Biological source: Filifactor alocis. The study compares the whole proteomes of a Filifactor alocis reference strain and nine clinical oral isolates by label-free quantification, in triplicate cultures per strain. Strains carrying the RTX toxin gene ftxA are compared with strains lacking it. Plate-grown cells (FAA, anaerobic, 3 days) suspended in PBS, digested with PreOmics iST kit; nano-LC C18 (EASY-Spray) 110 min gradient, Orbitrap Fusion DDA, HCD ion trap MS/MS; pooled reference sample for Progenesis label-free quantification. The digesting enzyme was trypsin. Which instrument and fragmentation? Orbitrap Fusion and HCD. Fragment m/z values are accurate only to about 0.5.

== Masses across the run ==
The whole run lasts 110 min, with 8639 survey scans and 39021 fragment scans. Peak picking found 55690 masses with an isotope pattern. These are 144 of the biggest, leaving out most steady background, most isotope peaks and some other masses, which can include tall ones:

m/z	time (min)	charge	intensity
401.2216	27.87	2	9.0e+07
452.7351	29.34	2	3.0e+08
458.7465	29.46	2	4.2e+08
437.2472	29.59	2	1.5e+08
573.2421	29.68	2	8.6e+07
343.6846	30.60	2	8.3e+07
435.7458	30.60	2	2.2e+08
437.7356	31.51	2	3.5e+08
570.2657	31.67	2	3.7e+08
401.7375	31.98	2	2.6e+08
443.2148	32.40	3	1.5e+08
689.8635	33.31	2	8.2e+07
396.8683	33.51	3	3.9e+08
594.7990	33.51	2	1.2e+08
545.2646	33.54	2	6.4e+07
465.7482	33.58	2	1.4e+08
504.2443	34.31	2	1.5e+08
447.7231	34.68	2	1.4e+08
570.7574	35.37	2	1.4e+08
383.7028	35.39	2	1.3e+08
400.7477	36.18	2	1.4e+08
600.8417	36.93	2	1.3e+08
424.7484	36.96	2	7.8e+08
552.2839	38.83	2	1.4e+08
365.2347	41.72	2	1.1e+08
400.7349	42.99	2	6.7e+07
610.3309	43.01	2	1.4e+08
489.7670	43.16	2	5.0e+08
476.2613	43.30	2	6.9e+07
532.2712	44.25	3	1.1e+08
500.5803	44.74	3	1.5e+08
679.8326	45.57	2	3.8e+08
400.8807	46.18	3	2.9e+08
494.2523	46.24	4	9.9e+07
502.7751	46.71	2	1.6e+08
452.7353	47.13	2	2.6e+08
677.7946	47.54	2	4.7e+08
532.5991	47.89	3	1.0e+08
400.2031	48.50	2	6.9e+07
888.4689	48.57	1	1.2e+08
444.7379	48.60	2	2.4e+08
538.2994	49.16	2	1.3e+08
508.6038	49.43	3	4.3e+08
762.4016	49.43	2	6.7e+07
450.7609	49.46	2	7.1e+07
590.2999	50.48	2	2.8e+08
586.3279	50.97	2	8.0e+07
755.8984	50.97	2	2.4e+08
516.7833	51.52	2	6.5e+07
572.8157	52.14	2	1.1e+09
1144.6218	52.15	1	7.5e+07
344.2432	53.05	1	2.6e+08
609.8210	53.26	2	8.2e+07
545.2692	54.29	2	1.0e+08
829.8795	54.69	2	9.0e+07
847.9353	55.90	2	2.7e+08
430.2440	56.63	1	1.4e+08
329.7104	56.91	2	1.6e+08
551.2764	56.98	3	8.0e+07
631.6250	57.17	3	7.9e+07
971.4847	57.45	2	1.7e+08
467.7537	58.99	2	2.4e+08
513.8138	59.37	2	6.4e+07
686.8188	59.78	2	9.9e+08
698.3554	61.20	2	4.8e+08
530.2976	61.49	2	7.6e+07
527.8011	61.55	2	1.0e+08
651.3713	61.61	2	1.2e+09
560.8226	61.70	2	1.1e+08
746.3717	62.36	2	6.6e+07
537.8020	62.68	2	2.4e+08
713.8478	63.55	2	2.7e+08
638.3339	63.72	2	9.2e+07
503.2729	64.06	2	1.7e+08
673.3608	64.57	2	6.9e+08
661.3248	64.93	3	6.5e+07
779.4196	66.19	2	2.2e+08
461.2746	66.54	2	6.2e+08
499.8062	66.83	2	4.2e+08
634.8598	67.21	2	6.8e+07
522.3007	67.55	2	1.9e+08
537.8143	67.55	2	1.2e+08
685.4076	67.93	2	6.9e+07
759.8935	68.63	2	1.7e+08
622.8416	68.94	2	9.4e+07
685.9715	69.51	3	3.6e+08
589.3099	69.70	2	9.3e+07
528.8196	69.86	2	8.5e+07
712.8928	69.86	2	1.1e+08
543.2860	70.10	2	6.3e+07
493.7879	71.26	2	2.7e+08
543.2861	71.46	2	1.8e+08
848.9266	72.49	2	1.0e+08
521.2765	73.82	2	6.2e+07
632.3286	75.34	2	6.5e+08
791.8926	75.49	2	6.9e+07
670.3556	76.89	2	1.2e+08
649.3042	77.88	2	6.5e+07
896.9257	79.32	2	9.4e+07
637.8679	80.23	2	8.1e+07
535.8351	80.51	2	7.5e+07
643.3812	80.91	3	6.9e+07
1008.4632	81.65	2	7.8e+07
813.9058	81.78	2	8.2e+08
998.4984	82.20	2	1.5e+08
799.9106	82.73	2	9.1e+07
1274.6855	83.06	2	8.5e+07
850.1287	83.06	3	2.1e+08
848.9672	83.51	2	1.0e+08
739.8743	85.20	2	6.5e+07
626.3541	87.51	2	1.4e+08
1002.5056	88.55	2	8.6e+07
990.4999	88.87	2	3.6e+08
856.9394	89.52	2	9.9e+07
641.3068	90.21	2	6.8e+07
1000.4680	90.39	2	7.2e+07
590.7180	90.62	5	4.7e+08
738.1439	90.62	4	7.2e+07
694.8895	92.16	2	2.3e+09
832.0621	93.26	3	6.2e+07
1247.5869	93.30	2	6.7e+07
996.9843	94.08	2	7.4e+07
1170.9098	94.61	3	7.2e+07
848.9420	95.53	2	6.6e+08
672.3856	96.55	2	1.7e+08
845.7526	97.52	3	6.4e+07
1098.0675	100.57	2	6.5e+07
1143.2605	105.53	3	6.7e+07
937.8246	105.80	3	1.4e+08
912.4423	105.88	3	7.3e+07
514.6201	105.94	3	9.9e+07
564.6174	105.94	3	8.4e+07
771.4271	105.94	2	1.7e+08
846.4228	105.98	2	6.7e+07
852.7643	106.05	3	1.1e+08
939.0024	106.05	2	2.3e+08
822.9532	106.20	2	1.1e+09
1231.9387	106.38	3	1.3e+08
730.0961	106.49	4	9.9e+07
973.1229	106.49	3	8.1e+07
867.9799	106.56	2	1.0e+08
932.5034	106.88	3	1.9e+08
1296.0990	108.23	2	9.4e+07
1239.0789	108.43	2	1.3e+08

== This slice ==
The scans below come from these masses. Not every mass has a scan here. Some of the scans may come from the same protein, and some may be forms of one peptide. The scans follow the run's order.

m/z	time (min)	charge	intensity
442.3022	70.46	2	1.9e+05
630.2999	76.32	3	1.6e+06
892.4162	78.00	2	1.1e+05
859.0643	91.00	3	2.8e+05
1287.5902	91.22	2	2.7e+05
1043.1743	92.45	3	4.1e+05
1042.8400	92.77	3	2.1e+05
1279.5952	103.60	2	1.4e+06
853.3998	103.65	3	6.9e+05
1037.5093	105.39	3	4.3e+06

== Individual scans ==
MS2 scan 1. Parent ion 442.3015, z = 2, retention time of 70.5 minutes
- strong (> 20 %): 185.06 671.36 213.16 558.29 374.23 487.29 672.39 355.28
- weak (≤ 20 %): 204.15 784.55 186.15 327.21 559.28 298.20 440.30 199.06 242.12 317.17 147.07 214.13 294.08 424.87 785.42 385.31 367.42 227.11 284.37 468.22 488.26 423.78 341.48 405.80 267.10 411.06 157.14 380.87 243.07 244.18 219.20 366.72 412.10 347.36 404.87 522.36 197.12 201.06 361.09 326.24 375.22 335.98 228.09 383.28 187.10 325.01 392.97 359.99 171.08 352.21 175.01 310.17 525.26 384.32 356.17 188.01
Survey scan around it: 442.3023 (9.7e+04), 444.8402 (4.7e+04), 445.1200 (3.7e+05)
Matched peaks: {"147.07": "y1", "185.06": "a2", "204.15": "y2", "213.16": "b2", "298.20": "a3", "317.17": "y3", "326.24": "b3", "374.23": "y4", "375.22": "y4 isotope", "487.29": "y5", "488.26": "y5 isotope", "558.29": "y6", "559.28": "y6 isotope", "671.36": "y7", "672.39": "y7 isotope", "784.55": "y8", "785.42": "y8 isotope"}
Peptide candidates:
* VLLALGIGK (0.99)
Protein: Sodium pump decarboxylase, gamma subunit (HMPREF0389_01466, D6GTM8)

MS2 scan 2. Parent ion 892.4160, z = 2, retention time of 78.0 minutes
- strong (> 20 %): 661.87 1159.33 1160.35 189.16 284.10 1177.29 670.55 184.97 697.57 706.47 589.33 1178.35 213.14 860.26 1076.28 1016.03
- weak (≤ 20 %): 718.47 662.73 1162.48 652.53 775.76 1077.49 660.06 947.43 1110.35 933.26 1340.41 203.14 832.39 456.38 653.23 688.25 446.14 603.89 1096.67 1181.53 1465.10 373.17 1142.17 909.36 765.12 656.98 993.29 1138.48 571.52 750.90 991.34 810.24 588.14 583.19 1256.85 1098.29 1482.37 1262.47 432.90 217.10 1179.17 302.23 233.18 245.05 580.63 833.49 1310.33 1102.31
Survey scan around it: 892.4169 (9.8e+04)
Matched peaks: {"189.16": "y2", "203.14": "b2", "284.10": "b3-H2O or y3-H2O", "302.23": "b3 or y3", "373.17": "b4 or y4", "446.14": "a5", "456.38": "b5-H2O", "589.33": "b6", "718.47": "b7", "832.39": "b8", "947.43": "b9", "1076.28": "b10", "1177.29": "b11", "1178.35": "b11 isotope", "1340.41": "b12"}
Peptide candidates:
* TTVATDENDETYAAIVA (0.99)
Protein: Sodium pump decarboxylase, gamma subunit (HMPREF0389_01466, D6GTM8)

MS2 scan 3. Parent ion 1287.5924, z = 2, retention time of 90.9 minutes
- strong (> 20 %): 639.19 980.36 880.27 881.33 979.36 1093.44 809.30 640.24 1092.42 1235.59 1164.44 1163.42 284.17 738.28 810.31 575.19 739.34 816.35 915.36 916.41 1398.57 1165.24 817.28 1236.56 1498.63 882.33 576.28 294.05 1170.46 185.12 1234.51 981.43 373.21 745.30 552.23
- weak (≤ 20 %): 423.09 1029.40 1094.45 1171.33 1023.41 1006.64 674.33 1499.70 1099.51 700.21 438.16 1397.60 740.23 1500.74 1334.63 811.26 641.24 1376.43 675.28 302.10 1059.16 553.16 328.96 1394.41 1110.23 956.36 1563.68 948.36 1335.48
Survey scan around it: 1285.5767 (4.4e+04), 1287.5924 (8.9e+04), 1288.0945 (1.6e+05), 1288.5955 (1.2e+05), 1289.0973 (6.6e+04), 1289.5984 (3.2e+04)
Matched peaks: {"185.12": "b2-H2O", "294.05": "y2", "302.10": "b3", "373.21": "b4", "423.09": "y3", "552.23": "y4", "639.19": "y5", "700.21": "b7-H2O", "738.28": "y6", "809.30": "y7", "880.27": "y8", "979.36": "y9", "1059.16": "b10-NH3", "1092.42": "y10", "1163.42": "y11", "1234.51": "y12", "1394.41": "b13-NH3", "1397.60": "y13", "1498.63": "y14", "1499.70": "y14 isotope"}
Peptide candidates:
* TTVATDENDETYAAIVAAVSEEM(ox)K (0.99)
Protein: Sodium pump decarboxylase, gamma subunit (HMPREF0389_01466, D6GTM8)

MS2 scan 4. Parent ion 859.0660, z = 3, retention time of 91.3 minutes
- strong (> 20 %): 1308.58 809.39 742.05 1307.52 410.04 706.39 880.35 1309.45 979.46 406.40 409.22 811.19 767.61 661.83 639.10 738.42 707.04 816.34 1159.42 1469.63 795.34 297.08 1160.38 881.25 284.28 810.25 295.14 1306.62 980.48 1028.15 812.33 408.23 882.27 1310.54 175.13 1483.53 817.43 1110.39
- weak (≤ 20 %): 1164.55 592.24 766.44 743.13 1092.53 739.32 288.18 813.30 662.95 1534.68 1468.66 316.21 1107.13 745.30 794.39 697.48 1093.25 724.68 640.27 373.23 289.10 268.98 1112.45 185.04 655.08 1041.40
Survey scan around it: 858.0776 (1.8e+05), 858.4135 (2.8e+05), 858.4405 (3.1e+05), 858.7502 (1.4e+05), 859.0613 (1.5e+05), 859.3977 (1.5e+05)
Matched peaks: {"175.13": "a2", "185.04": "b2-H2O", "295.14": "b6 2+", "373.23": "b4", "639.10": "y5", "640.27": "y5 isotope", "661.83": "b12-H2O 2+", "697.48": "b13-H2O 2+", "706.39": "b13 2+", "738.42": "y6", "739.32": "y6 isotope", "742.05": "b14 2+", "809.39": "y7", "810.25": "y7 isotope", "880.35": "y8", "881.25": "y8 isotope", "979.46": "y9", "980.48": "y9 isotope", "1092.53": "y10", "1159.42": "b11-H2O"}
Peptide candidates:
* TTVATDENDETYAAIVAAVSEEM(ox)K with an M+1 precursor (0.90)
Protein: Sodium pump decarboxylase, gamma subunit (HMPREF0389_01466, D6GTM8)

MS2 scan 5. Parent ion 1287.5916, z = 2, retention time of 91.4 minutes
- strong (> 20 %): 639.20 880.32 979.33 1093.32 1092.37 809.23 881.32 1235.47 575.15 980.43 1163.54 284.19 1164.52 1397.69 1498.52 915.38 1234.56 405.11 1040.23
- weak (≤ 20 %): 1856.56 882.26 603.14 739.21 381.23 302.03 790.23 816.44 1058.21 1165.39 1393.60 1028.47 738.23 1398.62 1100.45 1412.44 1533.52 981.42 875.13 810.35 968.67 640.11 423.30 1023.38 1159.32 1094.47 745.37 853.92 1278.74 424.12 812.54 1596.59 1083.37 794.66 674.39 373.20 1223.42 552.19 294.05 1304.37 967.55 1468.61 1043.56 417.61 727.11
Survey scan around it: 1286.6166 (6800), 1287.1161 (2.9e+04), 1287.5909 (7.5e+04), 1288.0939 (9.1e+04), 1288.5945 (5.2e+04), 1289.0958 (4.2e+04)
The same precursor as scan 3 and at about the same time. Recurring here: scan 3's y7, y8, y9, y10, y11, y12, y13 and y14.
Matched peaks: {"284.19": "b3-H2O", "294.05": "y2", "302.03": "b3", "373.20": "b4", "405.11": "y3-H2O", "423.30": "y3", "552.19": "y4", "639.20": "y5", "640.11": "y5 isotope", "738.23": "y6", "809.23": "y7", "810.35": "y7 isotope", "880.32": "y8", "881.32": "y8 isotope", "979.33": "y9", "980.43": "y9 isotope", "1058.21": "b10-H2O", "1092.37": "y10", "1159.32": "b11-H2O", "1163.54": "y11", "1164.52": "y11 isotope", "1234.56": "y12", "1278.74": "parent-H2O 2+", "1397.69": "y13", "1398.62": "y13 isotope", "1498.52": "y14", "1856.56": "y17"}
Peptide candidates:
* TTVATDENDETYAAIVAAVSEEM(ox)K (0.99)
Protein: Sodium pump decarboxylase, gamma subunit (HMPREF0389_01466, D6GTM8)

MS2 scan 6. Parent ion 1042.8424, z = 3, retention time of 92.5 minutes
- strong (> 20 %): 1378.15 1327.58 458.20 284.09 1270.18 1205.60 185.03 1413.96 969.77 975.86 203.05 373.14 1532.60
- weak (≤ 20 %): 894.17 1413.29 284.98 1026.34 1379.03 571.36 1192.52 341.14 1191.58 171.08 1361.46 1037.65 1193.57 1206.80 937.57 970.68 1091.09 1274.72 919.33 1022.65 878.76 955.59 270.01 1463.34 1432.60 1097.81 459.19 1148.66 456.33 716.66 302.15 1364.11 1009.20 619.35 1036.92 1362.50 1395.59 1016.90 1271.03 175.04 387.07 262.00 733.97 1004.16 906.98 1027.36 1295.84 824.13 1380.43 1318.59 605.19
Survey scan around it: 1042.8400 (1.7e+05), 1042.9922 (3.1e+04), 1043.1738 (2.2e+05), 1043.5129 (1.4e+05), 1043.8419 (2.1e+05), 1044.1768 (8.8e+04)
Relative to scan 3, the neutral mass is about 552.34 Da heavier. Shared peaks include scan 3's b3 and b4. Shifted by that mass: scan 3's y5 to 1191.58 (y10 here), y8 to 1432.60 (y13 here).
Matched peaks: {"175.04": "a2", "185.03": "b2-H2O", "203.05": "b2", "262.00": "y2", "284.09": "b3-H2O", "302.15": "b3", "373.14": "b4", "458.20": "y4", "459.19": "y4 isotope", "571.36": "y5", "894.17": "y17 2+", "919.33": "a9 or b18 2+", "975.86": "y18 2+ or y27 3+", "1009.20": "y28 3+", "1026.34": "y19 2+", "1036.92": "parent-H2O 3+", "1191.58": "y10", "1327.58": "y24 2+", "1378.15": "y25 2+", "1413.29": "y26 2+", "1432.60": "y13"}
Peptide candidates:
* TTVATDENDETYAAIVAAVSEEM(ox)KLPVDK (0.90)
Protein: Sodium pump decarboxylase, gamma subunit (HMPREF0389_01466, D6GTM8)

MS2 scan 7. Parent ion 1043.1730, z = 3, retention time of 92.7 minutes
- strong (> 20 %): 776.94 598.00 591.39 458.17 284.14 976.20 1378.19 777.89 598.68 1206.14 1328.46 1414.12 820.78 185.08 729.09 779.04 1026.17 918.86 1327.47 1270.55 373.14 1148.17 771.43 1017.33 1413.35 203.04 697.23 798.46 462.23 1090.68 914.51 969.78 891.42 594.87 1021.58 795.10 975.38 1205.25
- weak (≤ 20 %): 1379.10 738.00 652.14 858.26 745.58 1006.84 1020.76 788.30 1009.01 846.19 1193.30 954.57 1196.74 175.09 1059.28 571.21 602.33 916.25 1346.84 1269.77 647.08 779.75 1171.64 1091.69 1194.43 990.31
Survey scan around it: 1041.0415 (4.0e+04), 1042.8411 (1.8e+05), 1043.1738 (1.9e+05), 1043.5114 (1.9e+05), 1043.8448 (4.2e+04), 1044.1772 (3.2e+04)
Matched peaks: {"175.09": "a2", "185.08": "b2-H2O", "203.04": "b2", "284.14": "b3-H2O", "373.14": "b4", "458.17": "y4", "571.21": "y5 or b6-H2O", "798.46": "b15 2+", "918.86": "b18 2+ or y25 3+", "975.38": "y8 or y18 2+", "1026.17": "y19 2+", "1090.68": "y20 2+", "1148.17": "y21 2+", "1205.25": "y22 2+", "1269.77": "y23 2+ or b24-H2O 2+", "1327.47": "y24 2+", "1413.35": "y26 2+"}
Peptide candidates:
* TTVATDENDETYAAIVAAVSEEM(ox)KLPVDK with an M+1 precursor (0.95)
Protein: Sodium pump decarboxylase, gamma subunit (HMPREF0389_01466, D6GTM8)

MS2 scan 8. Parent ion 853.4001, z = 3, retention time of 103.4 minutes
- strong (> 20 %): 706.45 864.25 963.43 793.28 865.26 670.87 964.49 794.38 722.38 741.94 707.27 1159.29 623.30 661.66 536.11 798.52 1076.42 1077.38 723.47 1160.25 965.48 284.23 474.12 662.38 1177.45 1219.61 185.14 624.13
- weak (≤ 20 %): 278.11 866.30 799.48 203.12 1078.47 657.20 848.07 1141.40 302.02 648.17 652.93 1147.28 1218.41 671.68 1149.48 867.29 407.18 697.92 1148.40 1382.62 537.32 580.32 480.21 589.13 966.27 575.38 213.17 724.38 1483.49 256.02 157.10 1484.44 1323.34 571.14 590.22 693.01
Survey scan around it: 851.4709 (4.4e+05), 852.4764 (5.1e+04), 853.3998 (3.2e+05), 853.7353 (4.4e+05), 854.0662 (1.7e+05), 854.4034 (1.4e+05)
Relative to scan 5, this peptide measures about 15.99 Da lighter. Shared peaks include that scan's b3. Shifted by that mass: that scan's y2 to 278.11, y3 to 407.18, y4 to 536.11, y5 to 623.30, y6 to 722.38.
Matched peaks: {"185.14": "b2-H2O", "203.12": "b2", "278.11": "y2", "284.23": "b3-H2O", "302.02": "b3", "407.18": "y3", "474.12": "b5", "536.11": "y4", "571.14": "b6-H2O", "589.13": "b6", "623.30": "y5", "624.13": "y5 isotope", "661.66": "b12-H2O 2+", "670.87": "b12 2+", "706.45": "b13 2+", "722.38": "y6", "741.94": "y14 2+ or b14 2+", "793.28": "y7", "794.38": "y7 isotope", "798.52": "b15 2+", "848.07": "b16 2+", "864.25": "y8", "963.43": "y9", "964.49": "y9 isotope", "1141.40": "b22 2+", "1149.48": "a11", "1177.45": "b11", "1218.41": "y12"}
Peptide candidates:
* TTVATDENDETYAAIVAAVSEEMK (0.99)
Protein: Sodium pump decarboxylase, gamma subunit (HMPREF0389_01466, D6GTM8)

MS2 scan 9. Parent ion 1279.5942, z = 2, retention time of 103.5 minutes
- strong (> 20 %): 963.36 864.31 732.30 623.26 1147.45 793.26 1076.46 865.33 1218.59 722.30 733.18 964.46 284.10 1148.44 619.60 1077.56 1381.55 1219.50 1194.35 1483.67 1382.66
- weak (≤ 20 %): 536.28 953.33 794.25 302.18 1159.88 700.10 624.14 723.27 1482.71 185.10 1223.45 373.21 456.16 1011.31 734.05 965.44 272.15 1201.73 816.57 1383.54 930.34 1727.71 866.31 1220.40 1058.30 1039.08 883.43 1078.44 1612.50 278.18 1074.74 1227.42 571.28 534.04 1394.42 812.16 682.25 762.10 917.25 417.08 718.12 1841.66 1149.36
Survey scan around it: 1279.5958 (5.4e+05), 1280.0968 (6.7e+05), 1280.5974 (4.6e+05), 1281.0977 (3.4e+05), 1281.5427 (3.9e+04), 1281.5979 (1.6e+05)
The same neutral mass as scan 8, in a different charge state and at about the same time. Shared peaks include that scan's y2, y4, y5, y6, y7, y8, y9 and y12.
Matched peaks: {"185.10": "b2-H2O", "278.18": "y2", "284.10": "b3-H2O", "302.18": "b3", "373.21": "b4", "456.16": "b5-H2O", "536.28": "y4", "571.28": "b6-H2O", "623.26": "y5", "624.14": "y5 isotope", "700.10": "b7-H2O", "718.12": "b7", "722.30": "y6", "723.27": "y6 isotope", "793.26": "y7", "794.25": "y7 isotope", "864.31": "y8", "865.33": "y8 isotope", "930.34": "b9-NH3", "963.36": "y9", "964.46": "y9 isotope", "1058.30": "b10-H2O", "1076.46": "y10 or b10", "1147.45": "y11", "1148.44": "y11 isotope", "1218.59": "y12", "1219.50": "y12 isotope", "1381.55": "y13", "1382.66": "y13 isotope", "1394.42": "b13-NH3", "1482.71": "y14"}
Peptide candidates:
* TTVATDENDETYAAIVAAVSEEMK (0.99)
Protein: Sodium pump decarboxylase, gamma subunit (HMPREF0389_01466, D6GTM8)

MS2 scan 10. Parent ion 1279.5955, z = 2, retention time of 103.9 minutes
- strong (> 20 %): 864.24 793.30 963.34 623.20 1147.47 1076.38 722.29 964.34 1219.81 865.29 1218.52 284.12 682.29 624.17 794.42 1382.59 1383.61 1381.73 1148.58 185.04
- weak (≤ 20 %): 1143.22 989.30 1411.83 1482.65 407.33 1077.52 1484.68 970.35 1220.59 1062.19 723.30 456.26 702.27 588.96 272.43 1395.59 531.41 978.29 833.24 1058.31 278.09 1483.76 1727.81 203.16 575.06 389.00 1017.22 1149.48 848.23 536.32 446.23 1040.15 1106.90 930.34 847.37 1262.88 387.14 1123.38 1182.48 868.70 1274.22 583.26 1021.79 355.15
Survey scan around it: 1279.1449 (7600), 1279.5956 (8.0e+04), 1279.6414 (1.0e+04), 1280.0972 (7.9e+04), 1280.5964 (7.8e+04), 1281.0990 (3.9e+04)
Same neutral mass as scan 8, at another charge and at about the same time. The peaks in common include that scan's y3, y4, y5, y6, y7, y8, y9 and y12.
Matched peaks: {"185.04": "b2-H2O", "203.16": "b2", "278.09": "y2", "284.12": "b3-H2O", "355.15": "b4-H2O", "407.33": "y3", "446.23": "a5", "456.26": "b5-H2O", "536.32": "y4", "623.20": "y5", "624.17": "y5 isotope", "682.29": "y13-H2O 2+", "722.29": "y6", "723.30": "y6 isotope", "793.30": "y7", "794.42": "y7 isotope", "847.37": "y8-NH3", "864.24": "y8", "865.29": "y8 isotope", "930.34": "b9-NH3", "963.34": "y9", "964.34": "y9 isotope", "1058.31": "b10-H2O", "1076.38": "b10 or y10", "1147.47": "y11", "1148.58": "y11 isotope", "1218.52": "y12", "1381.73": "y13", "1382.59": "y13 isotope", "1482.65": "y14 or b14"}
Peptide candidates:
* TTVATDENDETYAAIVAAVSEEMK (0.99)
Protein: Sodium pump decarboxylase, gamma subunit (HMPREF0389_01466, D6GTM8)

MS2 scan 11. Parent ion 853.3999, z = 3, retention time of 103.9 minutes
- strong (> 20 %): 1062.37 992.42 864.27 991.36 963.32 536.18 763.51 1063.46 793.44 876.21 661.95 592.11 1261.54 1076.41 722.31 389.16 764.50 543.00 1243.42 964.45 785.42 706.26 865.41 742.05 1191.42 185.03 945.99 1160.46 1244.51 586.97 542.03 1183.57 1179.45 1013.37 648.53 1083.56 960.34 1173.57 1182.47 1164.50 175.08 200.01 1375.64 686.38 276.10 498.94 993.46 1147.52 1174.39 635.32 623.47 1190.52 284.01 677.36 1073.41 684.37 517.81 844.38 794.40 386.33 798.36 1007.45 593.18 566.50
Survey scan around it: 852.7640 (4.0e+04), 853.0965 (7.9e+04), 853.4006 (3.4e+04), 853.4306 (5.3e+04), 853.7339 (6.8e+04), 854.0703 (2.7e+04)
The same precursor as scan 8 and at about the same time. Shared peaks include that scan's b13 2+, b15 2+, y4, y6, y7, y8 and y9.
Matched peaks: {"175.08": "a2", "185.03": "b2-H2O", "284.01": "b3-H2O", "536.18": "y4", "661.95": "b12-H2O 2+", "706.26": "b13 2+", "722.31": "y6", "742.05": "y14 2+ or b14 2+", "793.44": "y7", "794.40": "y7 isotope", "798.36": "b15 2+", "864.27": "y8", "865.41": "y8 isotope", "963.32": "y9", "964.45": "y9 isotope", "1076.41": "y10 or b10", "1147.52": "y11"}
Peptide candidates:
* TTVATDENDETYAAIVAAVSEEMK (0.90)
Protein: Sodium pump decarboxylase, gamma subunit (HMPREF0389_01466, D6GTM8)

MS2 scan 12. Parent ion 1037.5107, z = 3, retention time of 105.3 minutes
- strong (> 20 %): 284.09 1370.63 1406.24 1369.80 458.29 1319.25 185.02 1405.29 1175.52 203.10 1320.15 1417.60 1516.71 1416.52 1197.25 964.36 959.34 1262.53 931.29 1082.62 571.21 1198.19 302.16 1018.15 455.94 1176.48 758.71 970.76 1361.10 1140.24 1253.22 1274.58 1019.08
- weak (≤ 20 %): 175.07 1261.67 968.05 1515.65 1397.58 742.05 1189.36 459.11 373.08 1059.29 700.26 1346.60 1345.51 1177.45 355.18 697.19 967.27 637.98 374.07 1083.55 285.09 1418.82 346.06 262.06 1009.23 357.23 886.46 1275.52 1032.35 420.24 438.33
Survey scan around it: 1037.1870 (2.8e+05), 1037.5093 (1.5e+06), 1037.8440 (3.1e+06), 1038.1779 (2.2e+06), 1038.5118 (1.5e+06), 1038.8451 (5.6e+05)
Against scan 6, this peptide measures about 16.00 Da lighter. Shared peaks include that scan's b2, b3, b4, y2 and y4. Moved by the same mass, divided by the ion's charge: that scan's y10 to 1175.52, y13 to 1416.52, y17 2+ to 886.46, y19 2+ to 1018.15, y24 2+ to 1319.25.
Matched peaks: {"175.07": "a2", "185.02": "b2-H2O", "203.10": "b2", "262.06": "y2", "284.09": "b3-H2O", "302.16": "b3", "355.18": "b4-H2O", "373.08": "b4", "458.29": "y4", "459.11": "y4 isotope", "571.21": "y5 or b6-H2O", "637.98": "y11 2+", "700.26": "b7-H2O", "742.05": "b14 2+", "758.71": "y14 2+", "886.46": "y17 2+", "959.34": "y8", "967.27": "y18 2+", "1018.15": "y19 2+", "1059.29": "b10-NH3", "1082.62": "y20 2+", "1140.24": "y21 2+", "1175.52": "y10", "1176.48": "y10 isotope", "1197.25": "y22 2+", "1261.67": "y23 2+ or b24-H2O 2+", "1274.58": "y11", "1275.52": "y11 isotope", "1319.25": "y24 2+", "1345.51": "y12", "1346.60": "y12 isotope", "1369.80": "y25 2+", "1405.29": "y26 2+", "1416.52": "y13", "1417.60": "y13 isotope", "1515.65": "y14"}
Peptide candidates:
* TTVATDENDETYAAIVAAVSEEMKLPVDK (0.99)
Protein: Sodium pump decarboxylase, gamma subunit (HMPREF0389_01466, D6GTM8)

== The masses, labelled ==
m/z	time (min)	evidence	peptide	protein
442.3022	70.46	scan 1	VLLALGIGK	Sodium pump decarboxylase, gamma subunit (D6GTM8)
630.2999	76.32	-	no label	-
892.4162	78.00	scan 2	TTVATDENDETYAAIVA	Sodium pump decarboxylase, gamma subunit (D6GTM8)
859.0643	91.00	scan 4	TTVATDENDETYAAIVAAVSEEM(ox)K with an M+1 precursor	Sodium pump decarboxylase, gamma subunit (D6GTM8)
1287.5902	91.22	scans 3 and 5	TTVATDENDETYAAIVAAVSEEM(ox)K	Sodium pump decarboxylase, gamma subunit (D6GTM8)
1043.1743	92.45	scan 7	TTVATDENDETYAAIVAAVSEEM(ox)KLPVDK with an M+1 precursor	Sodium pump decarboxylase, gamma subunit (D6GTM8)
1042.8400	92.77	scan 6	TTVATDENDETYAAIVAAVSEEM(ox)KLPVDK	Sodium pump decarboxylase, gamma subunit (D6GTM8)
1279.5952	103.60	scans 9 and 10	TTVATDENDETYAAIVAAVSEEMK	Sodium pump decarboxylase, gamma subunit (D6GTM8)
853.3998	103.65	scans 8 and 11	TTVATDENDETYAAIVAAVSEEMK	Sodium pump decarboxylase, gamma subunit (D6GTM8)
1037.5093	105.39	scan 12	TTVATDENDETYAAIVAAVSEEMKLPVDK	Sodium pump decarboxylase, gamma subunit (D6GTM8)

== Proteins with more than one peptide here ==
- Scans 1, 2, 3, 4, 5, 6, 7, 8, 9, 10, 11 and 12: 4 peptides of Sodium pump decarboxylase, gamma subunit (HMPREF0389_01466, D6GTM8). These scans cover residues 41-49 and 65-93 of its 103 residues.